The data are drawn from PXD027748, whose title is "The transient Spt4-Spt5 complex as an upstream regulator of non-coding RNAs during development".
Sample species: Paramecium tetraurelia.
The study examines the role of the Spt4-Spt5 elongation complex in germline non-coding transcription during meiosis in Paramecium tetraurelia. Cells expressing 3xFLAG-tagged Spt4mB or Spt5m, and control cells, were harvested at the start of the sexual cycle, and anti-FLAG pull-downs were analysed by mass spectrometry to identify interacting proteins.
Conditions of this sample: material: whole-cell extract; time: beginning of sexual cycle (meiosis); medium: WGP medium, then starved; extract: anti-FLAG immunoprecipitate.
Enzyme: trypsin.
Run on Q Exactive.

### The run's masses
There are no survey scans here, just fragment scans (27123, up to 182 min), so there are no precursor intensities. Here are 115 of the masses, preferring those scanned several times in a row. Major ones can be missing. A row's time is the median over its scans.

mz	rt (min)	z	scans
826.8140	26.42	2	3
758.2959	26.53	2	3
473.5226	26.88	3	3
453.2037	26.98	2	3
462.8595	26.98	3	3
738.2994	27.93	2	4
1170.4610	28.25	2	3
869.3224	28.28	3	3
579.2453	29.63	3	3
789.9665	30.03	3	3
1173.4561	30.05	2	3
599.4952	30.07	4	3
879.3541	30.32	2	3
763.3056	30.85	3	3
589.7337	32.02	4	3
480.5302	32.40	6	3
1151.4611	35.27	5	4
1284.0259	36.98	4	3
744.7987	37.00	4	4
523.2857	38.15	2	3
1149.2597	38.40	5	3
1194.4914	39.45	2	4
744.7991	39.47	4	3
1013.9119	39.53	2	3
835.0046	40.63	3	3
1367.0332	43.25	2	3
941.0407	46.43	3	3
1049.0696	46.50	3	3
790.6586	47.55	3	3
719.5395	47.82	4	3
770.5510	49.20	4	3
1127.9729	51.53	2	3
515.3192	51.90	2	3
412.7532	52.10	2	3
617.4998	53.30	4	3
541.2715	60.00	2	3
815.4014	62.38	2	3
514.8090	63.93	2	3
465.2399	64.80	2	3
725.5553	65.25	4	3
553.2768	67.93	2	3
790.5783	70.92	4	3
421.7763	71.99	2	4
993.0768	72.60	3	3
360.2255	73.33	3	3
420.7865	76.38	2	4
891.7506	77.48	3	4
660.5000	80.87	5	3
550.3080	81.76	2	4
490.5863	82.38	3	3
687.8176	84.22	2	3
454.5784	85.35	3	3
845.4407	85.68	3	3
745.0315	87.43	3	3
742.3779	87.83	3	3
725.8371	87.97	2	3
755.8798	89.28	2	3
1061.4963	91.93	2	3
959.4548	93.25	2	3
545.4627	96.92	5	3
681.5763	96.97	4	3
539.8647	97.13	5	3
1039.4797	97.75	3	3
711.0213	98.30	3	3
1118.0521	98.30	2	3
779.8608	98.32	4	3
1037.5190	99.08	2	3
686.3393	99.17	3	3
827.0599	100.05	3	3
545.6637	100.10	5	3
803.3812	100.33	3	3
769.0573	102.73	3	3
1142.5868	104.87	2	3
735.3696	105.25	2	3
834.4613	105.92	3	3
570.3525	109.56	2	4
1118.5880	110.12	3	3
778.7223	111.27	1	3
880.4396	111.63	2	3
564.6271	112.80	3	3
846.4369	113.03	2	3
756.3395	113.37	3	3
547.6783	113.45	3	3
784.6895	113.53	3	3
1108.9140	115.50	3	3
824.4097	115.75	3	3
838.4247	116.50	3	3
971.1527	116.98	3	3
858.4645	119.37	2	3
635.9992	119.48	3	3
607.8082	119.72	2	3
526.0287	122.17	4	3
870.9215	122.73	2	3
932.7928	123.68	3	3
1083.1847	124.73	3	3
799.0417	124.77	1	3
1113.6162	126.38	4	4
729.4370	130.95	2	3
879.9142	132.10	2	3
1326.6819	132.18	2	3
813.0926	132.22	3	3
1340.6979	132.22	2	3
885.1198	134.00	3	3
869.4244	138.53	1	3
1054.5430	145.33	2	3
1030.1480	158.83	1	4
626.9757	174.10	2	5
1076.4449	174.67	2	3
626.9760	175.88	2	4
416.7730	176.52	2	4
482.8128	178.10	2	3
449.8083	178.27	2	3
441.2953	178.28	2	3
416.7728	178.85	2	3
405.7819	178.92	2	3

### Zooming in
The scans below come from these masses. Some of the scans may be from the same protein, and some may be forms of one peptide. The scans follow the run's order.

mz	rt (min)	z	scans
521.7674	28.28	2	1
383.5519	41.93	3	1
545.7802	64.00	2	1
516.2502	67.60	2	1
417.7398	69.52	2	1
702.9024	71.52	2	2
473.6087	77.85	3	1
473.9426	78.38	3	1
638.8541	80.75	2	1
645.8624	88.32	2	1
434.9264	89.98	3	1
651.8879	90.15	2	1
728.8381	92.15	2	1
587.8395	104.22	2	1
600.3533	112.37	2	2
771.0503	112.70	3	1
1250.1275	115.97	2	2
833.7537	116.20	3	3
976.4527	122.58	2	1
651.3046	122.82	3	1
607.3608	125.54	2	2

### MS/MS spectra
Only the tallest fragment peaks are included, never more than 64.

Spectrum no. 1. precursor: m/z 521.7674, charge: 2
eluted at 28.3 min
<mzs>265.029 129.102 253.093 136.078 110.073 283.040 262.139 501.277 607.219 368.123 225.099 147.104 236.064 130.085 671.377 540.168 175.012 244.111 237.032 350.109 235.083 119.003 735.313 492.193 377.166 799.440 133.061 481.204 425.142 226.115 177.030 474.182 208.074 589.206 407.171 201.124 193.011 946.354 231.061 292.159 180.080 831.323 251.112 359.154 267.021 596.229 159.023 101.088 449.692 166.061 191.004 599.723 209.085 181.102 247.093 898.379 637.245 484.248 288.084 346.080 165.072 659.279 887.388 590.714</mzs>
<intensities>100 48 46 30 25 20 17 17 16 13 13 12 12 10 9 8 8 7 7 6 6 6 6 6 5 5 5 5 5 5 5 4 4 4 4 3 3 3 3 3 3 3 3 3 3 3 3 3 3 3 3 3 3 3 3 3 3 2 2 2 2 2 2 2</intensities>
Peptide call: DQQGIPQTR, probability 90%
Fragment matches:
mz,ion
484.25,y4-NH3
501.28,y4
671.38,y6
799.44,y7

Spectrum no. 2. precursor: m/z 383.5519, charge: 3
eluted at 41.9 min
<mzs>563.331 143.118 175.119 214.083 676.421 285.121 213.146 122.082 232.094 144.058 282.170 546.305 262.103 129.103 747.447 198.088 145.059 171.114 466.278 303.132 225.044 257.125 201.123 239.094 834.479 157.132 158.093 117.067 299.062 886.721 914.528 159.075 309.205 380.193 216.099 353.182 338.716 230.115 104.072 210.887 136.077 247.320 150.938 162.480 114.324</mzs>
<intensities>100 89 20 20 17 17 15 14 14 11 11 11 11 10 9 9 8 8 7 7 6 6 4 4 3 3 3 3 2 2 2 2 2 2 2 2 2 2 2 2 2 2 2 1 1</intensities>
Peptide call: GISGSALPYKR, probability 99%
Fragment matches:
mz,ion
117.07,internal SG-CO
136.08,Y immonium
143.12,a2
145.06,internal SG
158.09,y1-NH3
159.08,internal SA
171.11,b2
175.12,y1
198.09,internal GSA-H2O
201.12,internal IS
214.08,internal SGS-H2O
216.10,internal GSA
232.09,internal SGS
282.17,y4 2+
303.13,internal SGSA
338.72,y5 2+
466.28,y3
546.31,y10 2+
563.33,y4
676.42,y5
747.45,y6
834.48,y7

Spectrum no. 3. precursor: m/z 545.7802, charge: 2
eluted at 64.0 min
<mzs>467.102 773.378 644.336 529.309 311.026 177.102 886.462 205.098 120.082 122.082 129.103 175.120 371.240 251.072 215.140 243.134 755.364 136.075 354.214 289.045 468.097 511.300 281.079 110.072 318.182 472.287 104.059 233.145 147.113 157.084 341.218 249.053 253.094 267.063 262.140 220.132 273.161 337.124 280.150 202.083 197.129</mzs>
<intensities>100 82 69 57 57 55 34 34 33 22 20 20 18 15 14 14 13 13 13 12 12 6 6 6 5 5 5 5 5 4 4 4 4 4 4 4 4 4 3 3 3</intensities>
Peptide call: GFLEDGTPVR, probability 99%
Fragment matches:
mz,ion
120.08,F immonium
175.12,y1
177.10,a2
197.13,internal PV
205.10,b2
215.14,internal LE-CO
243.13,internal LE
318.18,b3
354.21,y3-NH3
371.24,y3
472.29,y4
511.30,y5-H2O
529.31,y5
644.34,y6
755.36,y7-H2O
773.38,y7
886.46,y8

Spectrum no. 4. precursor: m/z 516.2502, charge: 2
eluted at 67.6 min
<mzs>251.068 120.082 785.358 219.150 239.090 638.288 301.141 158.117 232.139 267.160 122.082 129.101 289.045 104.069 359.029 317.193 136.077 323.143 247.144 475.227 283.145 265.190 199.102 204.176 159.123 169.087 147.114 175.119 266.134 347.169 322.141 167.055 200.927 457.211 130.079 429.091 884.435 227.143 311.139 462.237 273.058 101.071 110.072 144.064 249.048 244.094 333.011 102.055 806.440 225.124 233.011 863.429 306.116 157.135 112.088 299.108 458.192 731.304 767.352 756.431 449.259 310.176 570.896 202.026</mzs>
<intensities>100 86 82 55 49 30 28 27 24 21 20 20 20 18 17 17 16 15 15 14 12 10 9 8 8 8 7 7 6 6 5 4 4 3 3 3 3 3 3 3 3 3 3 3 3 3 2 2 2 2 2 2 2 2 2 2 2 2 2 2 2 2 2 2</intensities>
Peptide call: FVFYQDGR, probability 99%
Fragment matches:
mz,ion
101.07,Q immonium
112.09,R-NH3 immonium
120.08,F immonium
136.08,Y immonium
175.12,y1
219.15,a2
232.14,y2
244.09,internal QD
247.14,b2
311.14,y5-NH3 2+
347.17,y3
457.21,y4-H2O
475.23,y4
638.29,y5
767.35,y6-H2O
785.36,y6
884.44,y7

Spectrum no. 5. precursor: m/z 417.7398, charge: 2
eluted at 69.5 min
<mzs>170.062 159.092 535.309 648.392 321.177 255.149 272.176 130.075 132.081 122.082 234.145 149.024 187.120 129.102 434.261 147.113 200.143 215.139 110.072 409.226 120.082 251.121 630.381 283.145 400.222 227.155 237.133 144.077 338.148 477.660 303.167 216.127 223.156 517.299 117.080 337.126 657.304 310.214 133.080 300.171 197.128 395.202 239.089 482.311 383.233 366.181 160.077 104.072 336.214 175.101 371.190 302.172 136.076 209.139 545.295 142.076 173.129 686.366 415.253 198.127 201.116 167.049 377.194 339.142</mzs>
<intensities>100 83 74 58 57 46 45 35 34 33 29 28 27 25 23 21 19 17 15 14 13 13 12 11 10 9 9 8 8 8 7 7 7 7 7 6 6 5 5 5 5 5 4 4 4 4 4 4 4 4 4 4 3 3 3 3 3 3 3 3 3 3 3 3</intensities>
Peptide call: WLTLSSK, probability 99%
Fragment matches:
mz,ion
129.10,y1-H2O
147.11,y1
159.09,W immonium
197.13,internal LT-H2O
215.14,internal LT
234.15,y2
272.18,a2
300.17,b2
302.17,internal TLS
303.17,y3-H2O
321.18,y3
409.23,precursor-NH3 2+
415.25,internal LTLS
434.26,y4
517.30,y5-H2O
535.31,y5
630.38,y6-H2O
648.39,y6

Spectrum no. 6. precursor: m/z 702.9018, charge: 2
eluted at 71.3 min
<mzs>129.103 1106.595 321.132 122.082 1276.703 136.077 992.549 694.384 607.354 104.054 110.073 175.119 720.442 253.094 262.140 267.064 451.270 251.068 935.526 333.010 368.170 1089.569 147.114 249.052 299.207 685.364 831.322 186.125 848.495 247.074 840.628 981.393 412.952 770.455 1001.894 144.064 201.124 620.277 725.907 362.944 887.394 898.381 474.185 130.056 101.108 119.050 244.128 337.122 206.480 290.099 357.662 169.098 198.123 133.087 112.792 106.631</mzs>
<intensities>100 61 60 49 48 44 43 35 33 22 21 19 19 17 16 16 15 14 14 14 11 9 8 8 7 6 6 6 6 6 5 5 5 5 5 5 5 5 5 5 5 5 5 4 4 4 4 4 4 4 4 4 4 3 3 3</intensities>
Peptide call: KGLNGSQIGVYLR, probability 99%
Fragment matches:
mz,ion
101.11,a1
136.08,Y immonium
169.10,b2-NH3
175.12,y1
186.13,b2
299.21,b3
451.27,y3
607.35,y5
685.36,b7
694.38,precursor-NH3 2+
720.44,y6
848.50,y7
935.53,y8
992.55,y9
1089.57,y10-NH3
1106.60,y10
1276.70,y12

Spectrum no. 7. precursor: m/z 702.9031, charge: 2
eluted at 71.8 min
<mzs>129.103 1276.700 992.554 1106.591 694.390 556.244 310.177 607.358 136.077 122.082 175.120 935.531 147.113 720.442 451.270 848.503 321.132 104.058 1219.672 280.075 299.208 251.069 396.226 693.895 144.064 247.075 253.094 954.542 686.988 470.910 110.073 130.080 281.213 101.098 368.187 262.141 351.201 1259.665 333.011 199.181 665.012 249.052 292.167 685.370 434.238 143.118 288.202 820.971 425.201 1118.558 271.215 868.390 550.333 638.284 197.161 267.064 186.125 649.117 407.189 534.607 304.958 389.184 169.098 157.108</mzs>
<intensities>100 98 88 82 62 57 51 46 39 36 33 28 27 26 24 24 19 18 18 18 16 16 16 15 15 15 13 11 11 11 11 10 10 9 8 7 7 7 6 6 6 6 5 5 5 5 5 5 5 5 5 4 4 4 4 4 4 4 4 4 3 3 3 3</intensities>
Same precursor as scan 6. The peaks in common include that scan's y3, y5, y6, y7, y8, y9, y10 and y12.
Peptide call: KGLNGSQIGVYLR, probability 99%
Fragment matches:
mz,ion
136.08,Y immonium
157.11,y1-H2O
169.10,b2-NH3
175.12,y1
186.13,b2
271.22,a3
288.20,y2
299.21,b3
396.23,b4-NH3
434.24,y3-NH3
451.27,y3
550.33,y4
607.36,y5
685.37,b7
693.90,precursor-H2O 2+
694.39,precursor-NH3 2+
720.44,y6
848.50,y7
935.53,y8
954.54,b10
992.55,y9
1106.59,y10
1219.67,y11
1259.67,y12-NH3
1276.70,y12

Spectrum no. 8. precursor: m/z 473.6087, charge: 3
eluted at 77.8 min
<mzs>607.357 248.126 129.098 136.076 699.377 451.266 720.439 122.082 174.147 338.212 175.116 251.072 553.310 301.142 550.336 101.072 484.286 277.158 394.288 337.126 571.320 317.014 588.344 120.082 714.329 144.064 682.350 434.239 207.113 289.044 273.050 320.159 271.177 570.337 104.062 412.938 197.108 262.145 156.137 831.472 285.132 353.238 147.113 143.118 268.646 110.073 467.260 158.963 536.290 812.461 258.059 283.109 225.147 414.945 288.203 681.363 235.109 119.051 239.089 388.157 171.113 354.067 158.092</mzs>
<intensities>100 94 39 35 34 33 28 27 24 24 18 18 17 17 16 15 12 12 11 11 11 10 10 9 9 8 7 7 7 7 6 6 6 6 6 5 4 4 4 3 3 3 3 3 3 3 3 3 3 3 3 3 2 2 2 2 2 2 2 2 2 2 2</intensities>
Peptide call: KGLNASQIGVYLR, probability 99%
Fragment matches:
mz,ion
101.07,Q immonium
136.08,Y immonium
143.12,internal GL-CO
158.09,y1-NH3
171.11,internal GL
175.12,y1
271.18,y2-NH3
277.16,b6-H2O 2+
288.20,y2
320.16,internal GVY
434.24,y3-NH3
451.27,y3
467.26,b5-NH3
484.29,b5
550.34,y4
553.31,b6-H2O
571.32,b6
607.36,y5
681.36,b7-H2O
682.35,b7-NH3
699.38,b7
720.44,y6
812.46,b8
831.47,y7-NH3

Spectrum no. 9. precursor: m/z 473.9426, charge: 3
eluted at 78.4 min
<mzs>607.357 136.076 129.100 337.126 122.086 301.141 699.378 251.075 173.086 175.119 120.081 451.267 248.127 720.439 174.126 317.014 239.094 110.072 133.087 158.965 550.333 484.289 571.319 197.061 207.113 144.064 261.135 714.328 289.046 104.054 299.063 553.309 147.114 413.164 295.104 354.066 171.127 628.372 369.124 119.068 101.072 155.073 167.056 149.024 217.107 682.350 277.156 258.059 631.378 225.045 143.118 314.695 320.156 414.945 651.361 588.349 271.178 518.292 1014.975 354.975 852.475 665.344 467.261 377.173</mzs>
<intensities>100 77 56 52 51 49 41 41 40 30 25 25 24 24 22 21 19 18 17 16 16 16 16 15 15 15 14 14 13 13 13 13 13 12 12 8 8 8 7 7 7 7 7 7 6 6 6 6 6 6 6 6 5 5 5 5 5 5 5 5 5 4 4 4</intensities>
Peptide call: KGLNASQIGVYLR with an M+1 precursor, probability 99%
Fragment matches:
mz,ion
101.07,Q immonium
136.08,Y immonium
175.12,y1
271.18,y2-NH3
277.16,b6-H2O 2+
451.27,y3
467.26,b5-NH3
484.29,b5
550.33,y4
553.31,b6-H2O
571.32,b6
607.36,y5
682.35,b7-NH3
699.38,b7
720.44,y6

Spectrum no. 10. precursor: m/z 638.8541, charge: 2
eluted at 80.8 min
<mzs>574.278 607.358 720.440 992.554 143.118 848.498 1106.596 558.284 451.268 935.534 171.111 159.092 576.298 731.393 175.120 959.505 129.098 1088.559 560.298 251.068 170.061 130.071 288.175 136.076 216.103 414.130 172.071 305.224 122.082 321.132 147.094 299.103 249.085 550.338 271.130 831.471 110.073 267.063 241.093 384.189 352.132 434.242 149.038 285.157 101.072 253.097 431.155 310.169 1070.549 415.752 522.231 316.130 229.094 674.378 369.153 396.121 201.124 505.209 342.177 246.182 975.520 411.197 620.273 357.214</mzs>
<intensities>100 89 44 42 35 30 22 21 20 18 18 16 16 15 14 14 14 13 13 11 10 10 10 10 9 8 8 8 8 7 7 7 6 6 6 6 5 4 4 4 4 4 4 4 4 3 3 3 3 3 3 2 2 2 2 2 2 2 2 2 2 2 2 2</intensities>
Compared with scan 6, the neutral mass is about 128.10 Da lighter. Recurring here: scan 6's y1, y3, y5, y6, y7, y8, y9 and y10. Moved by the same mass: scan 6's b3 to 171.11 (b2 here).
Peptide call: GLNGSQIGVYLR, probability 99%
Fragment matches:
mz,ion
101.07,Q immonium
136.08,Y immonium
143.12,a2
171.11,b2
172.07,internal NG
175.12,y1
285.16,b3
342.18,b4
411.20,b5-H2O
434.24,y3-NH3
451.27,y3
550.34,y4
607.36,y5
720.44,y6
831.47,y7-NH3
848.50,y7
935.53,y8
975.52,y9-NH3
992.55,y9
1106.60,y10

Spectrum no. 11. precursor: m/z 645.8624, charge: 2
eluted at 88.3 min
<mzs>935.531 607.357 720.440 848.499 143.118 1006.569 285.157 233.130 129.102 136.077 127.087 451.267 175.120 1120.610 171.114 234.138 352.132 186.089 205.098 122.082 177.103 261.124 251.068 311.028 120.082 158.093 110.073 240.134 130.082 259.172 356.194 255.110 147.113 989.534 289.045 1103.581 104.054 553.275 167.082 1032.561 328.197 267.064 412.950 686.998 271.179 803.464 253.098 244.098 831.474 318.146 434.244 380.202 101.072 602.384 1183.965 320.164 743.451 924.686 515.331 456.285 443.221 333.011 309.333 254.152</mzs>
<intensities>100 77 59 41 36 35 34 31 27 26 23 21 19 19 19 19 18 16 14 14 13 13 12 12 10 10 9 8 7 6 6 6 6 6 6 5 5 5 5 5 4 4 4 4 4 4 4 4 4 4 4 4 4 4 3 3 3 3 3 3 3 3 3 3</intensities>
Compared with scan 8, the neutral mass is about 128.09 Da lighter. Shared peaks include that scan's y1, y3, y5 and y6. Moved by the same mass: scan 8's b5 to 356.19 (b4 here), b6 to 443.22 (b5 here).
Peptide call: GLNASQIGVYLR, probability 99%
Fragment matches:
mz,ion
101.07,Q immonium
136.08,Y immonium
143.12,a2
158.09,y1-NH3
171.11,b2
175.12,y1
186.09,internal NA
271.18,y2-NH3
285.16,b3
320.16,internal GVY
328.20,a4
356.19,b4
434.24,y3-NH3
443.22,b5
451.27,y3
553.28,b6-H2O
607.36,y5
720.44,y6
831.47,y7-NH3
848.50,y7
935.53,y8
989.53,y9-NH3
1006.57,y9
1103.58,y10-NH3
1120.61,y10

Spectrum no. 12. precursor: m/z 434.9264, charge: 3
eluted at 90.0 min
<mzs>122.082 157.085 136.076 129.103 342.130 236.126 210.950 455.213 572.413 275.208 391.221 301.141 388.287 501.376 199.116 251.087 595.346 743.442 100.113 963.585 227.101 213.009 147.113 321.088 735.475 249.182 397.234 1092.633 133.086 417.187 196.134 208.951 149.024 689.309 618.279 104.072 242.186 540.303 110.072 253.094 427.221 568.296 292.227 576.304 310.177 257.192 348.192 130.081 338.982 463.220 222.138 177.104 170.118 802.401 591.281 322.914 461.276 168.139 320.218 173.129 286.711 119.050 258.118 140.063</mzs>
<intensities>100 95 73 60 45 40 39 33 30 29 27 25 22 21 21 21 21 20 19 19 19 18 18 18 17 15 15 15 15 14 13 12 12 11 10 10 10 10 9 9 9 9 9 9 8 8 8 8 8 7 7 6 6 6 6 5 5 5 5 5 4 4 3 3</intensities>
Peptide call: IPEDLYALIKK, probability 99%
Fragment matches:
mz,ion
129.10,y1-H2O
136.08,Y immonium
147.11,y1
275.21,y2
286.71,y5 2+
342.13,internal PED
348.19,internal LYA
388.29,y3
397.23,y10 3+
427.22,a4
455.21,b4
461.28,internal LYAL
463.22,internal DLYA
501.38,y4
540.30,a5
568.30,b5
572.41,y5
595.35,y10 2+
618.28,internal PEDLY
689.31,internal PEDLYA
735.48,y6
802.40,b7
963.59,y8
1092.63,y9

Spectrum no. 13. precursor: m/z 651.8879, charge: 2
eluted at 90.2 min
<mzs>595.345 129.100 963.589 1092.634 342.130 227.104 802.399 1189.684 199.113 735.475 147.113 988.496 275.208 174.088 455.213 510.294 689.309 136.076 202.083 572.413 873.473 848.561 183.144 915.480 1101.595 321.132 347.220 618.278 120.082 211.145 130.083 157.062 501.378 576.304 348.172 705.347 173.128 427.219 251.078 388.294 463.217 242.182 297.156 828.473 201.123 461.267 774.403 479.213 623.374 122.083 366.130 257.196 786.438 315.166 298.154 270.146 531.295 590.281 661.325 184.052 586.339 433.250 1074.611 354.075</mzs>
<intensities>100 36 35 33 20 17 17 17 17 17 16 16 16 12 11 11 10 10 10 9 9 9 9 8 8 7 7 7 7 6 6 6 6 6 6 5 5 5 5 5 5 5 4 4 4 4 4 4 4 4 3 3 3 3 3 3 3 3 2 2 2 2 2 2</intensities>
Same neutral mass as scan 12, at another charge and at about the same time. Recurring here: scan 12's y2, y3, y4, y5, y6, y8, y9 and y10 2+.
Peptide call: IPEDLYALIKK, probability 99%
Fragment matches:
mz,ion
136.08,Y immonium
147.11,y1
211.15,b2
227.10,internal PE
257.20,y2-H2O
275.21,y2
342.13,internal PED
388.29,y3
427.22,a4
455.21,b4
463.22,internal DLYA
501.38,y4
572.41,y5
586.34,y10-H2O 2+
595.35,y10 2+
618.28,internal PEDLY
735.48,y6
774.40,a7
802.40,b7
848.56,y7
915.48,b8
963.59,y8
1074.61,y9-H2O
1092.63,y9
1189.68,y10

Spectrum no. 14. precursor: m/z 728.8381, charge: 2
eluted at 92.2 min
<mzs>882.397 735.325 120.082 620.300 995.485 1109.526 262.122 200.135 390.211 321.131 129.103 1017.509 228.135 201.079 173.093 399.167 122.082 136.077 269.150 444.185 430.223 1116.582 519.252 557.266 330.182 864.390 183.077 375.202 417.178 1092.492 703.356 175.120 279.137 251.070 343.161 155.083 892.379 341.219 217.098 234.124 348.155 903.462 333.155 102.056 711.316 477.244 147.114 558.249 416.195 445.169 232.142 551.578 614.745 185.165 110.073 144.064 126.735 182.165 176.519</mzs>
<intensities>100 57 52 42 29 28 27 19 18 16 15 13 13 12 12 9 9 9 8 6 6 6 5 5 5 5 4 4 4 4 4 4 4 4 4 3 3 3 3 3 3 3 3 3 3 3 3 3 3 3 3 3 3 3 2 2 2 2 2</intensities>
Peptide call: EAFNLFDTEGTGR, probability 99%
Fragment matches:
mz,ion
102.06,a1
120.08,F immonium
173.09,a2
175.12,y1
183.08,b2-H2O
228.14,internal NL
232.14,y2
333.16,internal AFN
348.16,b3
375.20,internal FNL
390.21,y4
444.19,b4-H2O
445.17,b4-NH3
519.25,y5
557.27,b5-H2O
558.25,b5-NH3
620.30,y6
735.33,y7
864.39,y8-H2O
882.40,y8
995.49,y9
1092.49,y10-NH3
1109.53,y10

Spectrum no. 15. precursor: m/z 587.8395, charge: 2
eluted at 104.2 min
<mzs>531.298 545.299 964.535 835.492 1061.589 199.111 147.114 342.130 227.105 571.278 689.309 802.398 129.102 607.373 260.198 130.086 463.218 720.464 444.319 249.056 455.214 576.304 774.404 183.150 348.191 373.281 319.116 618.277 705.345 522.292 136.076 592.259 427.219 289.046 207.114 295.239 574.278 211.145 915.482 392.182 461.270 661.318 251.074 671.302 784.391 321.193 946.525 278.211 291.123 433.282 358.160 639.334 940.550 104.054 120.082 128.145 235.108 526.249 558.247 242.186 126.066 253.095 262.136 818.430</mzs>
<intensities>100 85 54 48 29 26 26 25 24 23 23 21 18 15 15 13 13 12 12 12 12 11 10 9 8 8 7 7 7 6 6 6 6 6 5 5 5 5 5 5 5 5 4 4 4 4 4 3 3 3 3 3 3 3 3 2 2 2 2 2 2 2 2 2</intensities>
Relative to scan 12, this peptide measures about 128.09 Da lighter. Recurring here: that scan's b4, b7 and y1. Moved by the same mass: that scan's y3 to 260.20 (y2 here), y4 to 373.28 (y3 here), y5 to 444.32 (y4 here), y8 to 835.49 (y7 here), y9 to 964.54 (y8 here).
Peptide call: IPEDLYALIK, probability 99%
Fragment matches:
mz,ion
129.10,y1-H2O
130.09,y1-NH3
136.08,Y immonium
147.11,y1
183.15,a2
207.11,internal YA-CO
211.15,b2
227.11,internal PE
235.11,internal YA
242.19,y2-H2O
260.20,y2
342.13,internal PED
348.19,internal LYA
358.16,internal EDL
373.28,y3
392.18,internal DLY
427.22,a4
444.32,y4
455.21,b4
463.22,internal DLYA
522.29,y9-H2O 2+
531.30,y9 2+
618.28,internal PEDLY
720.46,y6
774.40,a7
784.39,b7-H2O
802.40,b7
835.49,y7
915.48,b8
946.53,y8-H2O
964.54,y8
1061.59,y9

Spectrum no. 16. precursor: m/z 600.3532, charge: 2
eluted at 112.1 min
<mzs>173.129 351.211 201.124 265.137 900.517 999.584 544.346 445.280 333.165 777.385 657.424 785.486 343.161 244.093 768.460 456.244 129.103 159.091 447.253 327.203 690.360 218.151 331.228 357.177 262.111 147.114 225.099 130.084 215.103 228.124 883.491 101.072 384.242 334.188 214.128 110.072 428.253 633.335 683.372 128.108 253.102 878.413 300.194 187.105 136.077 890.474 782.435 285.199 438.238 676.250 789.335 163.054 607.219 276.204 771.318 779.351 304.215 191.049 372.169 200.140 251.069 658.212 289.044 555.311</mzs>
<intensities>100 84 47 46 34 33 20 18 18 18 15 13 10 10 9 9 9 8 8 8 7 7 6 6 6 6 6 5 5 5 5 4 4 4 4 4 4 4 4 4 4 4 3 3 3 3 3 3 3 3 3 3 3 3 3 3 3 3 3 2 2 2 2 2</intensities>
Peptide call: SIVDQIVNLAK, probability 99%
Fragment matches:
mz,ion
101.07,Q immonium
129.10,y1-H2O
130.08,y1-NH3
147.11,y1
173.13,a2
200.14,y2-H2O
201.12,b2
215.10,internal VD
218.15,y2
244.09,internal DQ
300.19,b3
327.20,internal IVN
331.23,y3
343.16,internal VDQ
357.18,internal DQI
428.25,y4-NH3
445.28,y4
456.24,internal IVDQ
544.35,y5
657.42,y6
768.46,y7-NH3
785.49,y7
883.49,y8-NH3
900.52,y8
999.58,y9

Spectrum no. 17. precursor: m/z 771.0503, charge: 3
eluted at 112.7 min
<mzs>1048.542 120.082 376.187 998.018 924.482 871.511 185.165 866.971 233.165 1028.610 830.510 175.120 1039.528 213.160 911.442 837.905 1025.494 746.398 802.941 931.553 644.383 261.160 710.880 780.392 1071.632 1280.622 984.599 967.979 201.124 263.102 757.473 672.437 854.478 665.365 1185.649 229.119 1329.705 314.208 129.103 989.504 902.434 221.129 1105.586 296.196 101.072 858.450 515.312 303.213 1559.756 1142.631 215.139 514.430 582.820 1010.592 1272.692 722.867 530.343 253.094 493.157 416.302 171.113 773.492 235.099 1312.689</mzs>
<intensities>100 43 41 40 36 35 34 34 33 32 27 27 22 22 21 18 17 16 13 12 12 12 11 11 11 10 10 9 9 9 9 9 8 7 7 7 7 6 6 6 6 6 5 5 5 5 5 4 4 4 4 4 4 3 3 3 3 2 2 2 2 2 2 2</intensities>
Peptide call: IFDLFDDDGSNSINLNNLKR with an M+1 precursor, probability 99%
Fragment matches:
mz,ion
120.08,F immonium
175.12,y1
201.12,internal SI
229.12,internal DL
233.17,a2
261.16,b2
263.10,internal FD
303.21,y2
376.19,b3
416.30,y3
493.16,internal FDDD
530.34,y4
644.38,y5
665.37,y12 2+
722.87,y13 2+
757.47,y6
780.39,y14 2+
837.91,y15 2+
854.48,y7-NH3
871.51,y7
902.43,y16-H2O 2+
911.44,y16 2+
967.98,y17 2+
984.60,y8
1025.49,y18 2+
1071.63,y9
1185.65,y10
1272.69,y11
1312.69,y12-NH3
1329.71,y12
1559.76,y14

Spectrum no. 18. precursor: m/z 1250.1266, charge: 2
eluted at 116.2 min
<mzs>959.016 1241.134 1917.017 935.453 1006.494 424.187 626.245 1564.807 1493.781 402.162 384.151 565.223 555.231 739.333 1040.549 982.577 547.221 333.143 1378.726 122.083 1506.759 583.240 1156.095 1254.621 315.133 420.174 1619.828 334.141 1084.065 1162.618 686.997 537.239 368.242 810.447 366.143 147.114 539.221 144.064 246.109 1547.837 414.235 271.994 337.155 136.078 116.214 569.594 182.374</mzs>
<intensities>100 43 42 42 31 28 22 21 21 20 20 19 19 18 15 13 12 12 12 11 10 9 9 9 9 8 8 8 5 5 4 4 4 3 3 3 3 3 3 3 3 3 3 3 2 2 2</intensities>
Peptide call: SSGTSYPDVLKCLKAPILSDSSCK, probability 90%
Fragment matches:
mz,ion
136.08,Y immonium
147.11,y1
246.11,internal SGT
315.13,b4-H2O
333.14,b4
337.16,y3
402.16,b5-H2O
420.17,b5
424.19,y4
539.22,y5
565.22,b6-H2O
583.24,b6
626.25,y6
739.33,y7
959.02,y18 2+
1040.55,y19 2+
1084.07,y20 2+
1241.13,precursor-H2O 2+
1917.02,y18

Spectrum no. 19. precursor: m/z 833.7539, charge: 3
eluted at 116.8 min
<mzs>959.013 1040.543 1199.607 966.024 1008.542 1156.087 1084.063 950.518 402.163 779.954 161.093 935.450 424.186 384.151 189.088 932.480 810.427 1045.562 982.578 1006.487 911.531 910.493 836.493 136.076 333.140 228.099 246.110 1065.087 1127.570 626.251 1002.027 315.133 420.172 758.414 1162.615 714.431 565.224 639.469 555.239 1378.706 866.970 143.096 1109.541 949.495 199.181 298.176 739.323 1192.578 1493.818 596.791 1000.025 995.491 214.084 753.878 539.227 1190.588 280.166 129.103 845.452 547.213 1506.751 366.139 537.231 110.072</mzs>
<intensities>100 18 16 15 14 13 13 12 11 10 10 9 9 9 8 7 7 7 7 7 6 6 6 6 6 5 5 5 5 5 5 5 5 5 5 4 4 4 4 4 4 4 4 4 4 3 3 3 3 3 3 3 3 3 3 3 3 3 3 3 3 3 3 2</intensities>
The same neutral mass as scan 18, at another charge. Recurring here: that scan's b4, b5, y4, y6, y7, y18 2+, y19 2+ and y20 2+.
Peptide call: SSGTSYPDVLKCLKAPILSDSSCK, probability 90%
Fragment matches:
mz,ion
129.10,y1-H2O
136.08,Y immonium
161.09,internal TS-CO
189.09,internal TS
214.08,b3-H2O
228.10,internal SGT-H2O
246.11,internal SGT
315.13,b4-H2O
333.14,b4
402.16,b5-H2O
420.17,b5
424.19,y4
565.22,b6-H2O
626.25,y6
739.32,y7
910.49,y17 2+
959.01,y18 2+
1040.54,y19 2+
1084.06,y20 2+

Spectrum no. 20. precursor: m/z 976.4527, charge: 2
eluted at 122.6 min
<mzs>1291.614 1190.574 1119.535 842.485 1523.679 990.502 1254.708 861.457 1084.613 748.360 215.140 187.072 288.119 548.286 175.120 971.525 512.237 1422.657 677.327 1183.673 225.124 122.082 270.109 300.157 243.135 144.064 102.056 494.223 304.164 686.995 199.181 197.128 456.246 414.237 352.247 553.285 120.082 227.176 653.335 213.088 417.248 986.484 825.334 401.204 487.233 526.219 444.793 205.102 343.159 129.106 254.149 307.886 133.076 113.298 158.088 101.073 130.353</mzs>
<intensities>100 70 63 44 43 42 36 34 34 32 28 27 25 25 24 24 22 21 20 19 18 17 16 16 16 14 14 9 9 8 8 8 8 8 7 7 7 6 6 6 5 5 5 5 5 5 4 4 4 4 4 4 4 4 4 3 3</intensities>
Peptide call: ELGETMTAEELAEMLER, probability 99%
Fragment matches:
mz,ion
102.06,a1
175.12,y1
187.07,internal GE
215.14,a2
225.12,b2-H2O
243.14,b2
270.11,internal GET-H2O
288.12,internal GET
300.16,b3
304.16,y2
401.20,internal LGET
417.25,y3
487.23,y8-NH3 2+
512.24,b5-H2O
548.29,y4
677.33,y5
748.36,y6
861.46,y7
990.50,y8
1119.54,y9
1190.57,y10
1291.61,y11
1422.66,y12
1523.68,y13

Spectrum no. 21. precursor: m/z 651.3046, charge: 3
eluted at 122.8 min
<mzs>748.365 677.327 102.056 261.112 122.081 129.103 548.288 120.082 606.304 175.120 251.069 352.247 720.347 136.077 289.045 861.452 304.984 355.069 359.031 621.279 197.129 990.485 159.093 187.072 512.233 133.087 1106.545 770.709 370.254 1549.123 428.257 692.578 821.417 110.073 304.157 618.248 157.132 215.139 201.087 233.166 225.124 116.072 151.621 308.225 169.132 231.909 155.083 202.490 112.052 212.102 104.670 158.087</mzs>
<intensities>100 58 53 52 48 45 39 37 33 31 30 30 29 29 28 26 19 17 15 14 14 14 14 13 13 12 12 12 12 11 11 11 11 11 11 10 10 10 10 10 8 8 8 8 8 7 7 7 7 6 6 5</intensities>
The same neutral mass as scan 20, in a different charge state and at about the same time. The peaks in common include scan 20's y1, y2, y4, y5, y6, y7 and y8.
Peptide call: ELGETMTAEELAEMLER, probability 90%
Fragment matches:
mz,ion
102.06,a1
175.12,y1
215.14,a2
225.12,b2-H2O
304.16,y2
512.23,b5-H2O
548.29,y4
677.33,y5
748.37,y6
861.45,y7
990.49,y8

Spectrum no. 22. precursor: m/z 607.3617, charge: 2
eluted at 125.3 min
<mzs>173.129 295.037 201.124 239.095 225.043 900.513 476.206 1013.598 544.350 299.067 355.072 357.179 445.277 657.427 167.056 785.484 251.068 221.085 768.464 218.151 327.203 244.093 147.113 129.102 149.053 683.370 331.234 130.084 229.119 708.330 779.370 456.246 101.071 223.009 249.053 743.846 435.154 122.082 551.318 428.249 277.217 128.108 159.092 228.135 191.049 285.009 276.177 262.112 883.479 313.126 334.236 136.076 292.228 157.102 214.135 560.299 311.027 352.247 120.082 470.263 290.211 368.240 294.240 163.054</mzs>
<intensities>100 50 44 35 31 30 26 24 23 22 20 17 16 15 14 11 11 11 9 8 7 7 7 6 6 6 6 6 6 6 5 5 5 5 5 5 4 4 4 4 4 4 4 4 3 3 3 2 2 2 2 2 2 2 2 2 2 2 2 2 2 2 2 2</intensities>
Peptide call: SILDQIVNLAK, probability 99%
Fragment matches:
mz,ion
101.07,Q immonium
129.10,y1-H2O
130.08,y1-NH3
147.11,y1
173.13,a2
201.12,b2
218.15,y2
228.14,internal NL
229.12,internal LD
244.09,internal DQ
327.20,internal IVN
331.23,y3
357.18,internal LDQ
428.25,y4-NH3
445.28,y4
456.25,internal DQIV
470.26,internal ILDQ
544.35,y5
657.43,y6
768.46,y7-NH3
785.48,y7
883.48,b8
900.51,y8
1013.60,y9

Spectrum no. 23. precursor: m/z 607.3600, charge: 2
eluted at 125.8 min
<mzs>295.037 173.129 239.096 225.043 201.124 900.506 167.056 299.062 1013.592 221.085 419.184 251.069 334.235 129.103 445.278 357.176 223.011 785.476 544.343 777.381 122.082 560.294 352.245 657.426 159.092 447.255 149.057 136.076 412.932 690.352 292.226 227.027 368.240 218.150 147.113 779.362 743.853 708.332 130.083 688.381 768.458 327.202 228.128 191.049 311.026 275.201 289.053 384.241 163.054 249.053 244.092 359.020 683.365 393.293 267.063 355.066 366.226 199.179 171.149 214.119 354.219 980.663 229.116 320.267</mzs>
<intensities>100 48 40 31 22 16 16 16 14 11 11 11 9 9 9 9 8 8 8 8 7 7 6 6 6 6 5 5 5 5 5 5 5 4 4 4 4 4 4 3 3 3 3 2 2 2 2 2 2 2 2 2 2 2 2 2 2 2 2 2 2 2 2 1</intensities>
The same precursor as scan 22. Recurring here: that scan's y1, y2, y4, y5, y6, y7, y8 and y9.
Peptide call: SILDQIVNLAK, probability 99%
Fragment matches:
mz,ion
129.10,y1-H2O
147.11,y1
173.13,a2
201.12,b2
218.15,y2
327.20,internal IVN
357.18,internal LDQ
445.28,y4
544.34,y5
657.43,y6
768.46,y7-NH3
785.48,y7
900.51,y8
1013.59,y9

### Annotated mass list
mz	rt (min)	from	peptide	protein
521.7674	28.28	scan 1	DQQGIPQTR	Chromosome undetermined scaffold_33, whole genome shotgun sequence (A0D0F9)
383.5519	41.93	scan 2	GISGSALPYKR	Chromosome undetermined scaffold_33, whole genome shotgun sequence (A0D0F9)
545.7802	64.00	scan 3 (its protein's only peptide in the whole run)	GFLEDGTPVR	Large ribosomal subunit protein uL24c (A0DM89) (rests on one peptide)
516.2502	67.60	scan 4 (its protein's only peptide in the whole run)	FVFYQDGR	Thioredoxin domain-containing protein (A0DHK6) (rests on one peptide)
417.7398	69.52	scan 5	WLTLSSK	Chromosome undetermined scaffold_33, whole genome shotgun sequence (A0D0F9)
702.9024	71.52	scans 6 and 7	KGLNGSQIGVYLR	a variant or close relative of Chromosome undetermined scaffold_33, whole genome shotgun sequence (A0D0F9)
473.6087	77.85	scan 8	KGLNASQIGVYLR	Chromosome undetermined scaffold_33, whole genome shotgun sequence (A0D0F9)
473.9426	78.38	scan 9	KGLNASQIGVYLR with an M+1 precursor	Chromosome undetermined scaffold_33, whole genome shotgun sequence (A0D0F9)
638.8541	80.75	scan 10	GLNGSQIGVYLR	a variant or close relative of Chromosome undetermined scaffold_33, whole genome shotgun sequence (A0D0F9)
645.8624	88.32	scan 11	GLNASQIGVYLR	Chromosome undetermined scaffold_33, whole genome shotgun sequence (A0D0F9)
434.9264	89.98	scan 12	IPEDLYALIKK	Chromosome undetermined scaffold_33, whole genome shotgun sequence (A0D0F9)
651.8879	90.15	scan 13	IPEDLYALIKK	Chromosome undetermined scaffold_33, whole genome shotgun sequence (A0D0F9)
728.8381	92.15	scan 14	EAFNLFDTEGTGR	Icl1e
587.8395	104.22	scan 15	IPEDLYALIK	Chromosome undetermined scaffold_33, whole genome shotgun sequence (A0D0F9)
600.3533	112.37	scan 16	SIVDQIVNLAK	a variant or close relative of Chromosome undetermined scaffold_33, whole genome shotgun sequence (A0D0F9)
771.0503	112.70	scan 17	IFDLFDDDGSNSINLNNLKR with an M+1 precursor	Icl1e
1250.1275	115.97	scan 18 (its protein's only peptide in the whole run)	SSGTSYPDVLKCLKAPILSDSSCK	PRSS1 of Bos taurus, a contaminant (rests on one peptide)
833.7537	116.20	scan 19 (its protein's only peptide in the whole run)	SSGTSYPDVLKCLKAPILSDSSCK	PRSS1 of Bos taurus, a contaminant (rests on one peptide)
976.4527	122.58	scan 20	ELGETMTAEELAEMLER	Icl1e
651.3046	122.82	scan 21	ELGETMTAEELAEMLER	Icl1e
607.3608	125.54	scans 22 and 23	SILDQIVNLAK	Chromosome undetermined scaffold_33, whole genome shotgun sequence (A0D0F9)

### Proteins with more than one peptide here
- Scans 1, 2, 5, 6, 7, 8, 9, 10, 11, 12, 13, 15, 16, 22 and 23: 11 peptides of Chromosome undetermined scaffold_33, whole genome shotgun sequence (GSPATT00012078001, A0D0F9) or of its close relatives.
- Scans 14, 17, 20 and 21: 3 peptides of Caltractin ICL1e (Icl1e, Q3SEK0). These scans cover residues 40-52, 113-132 and 136-152 of its 174 residues.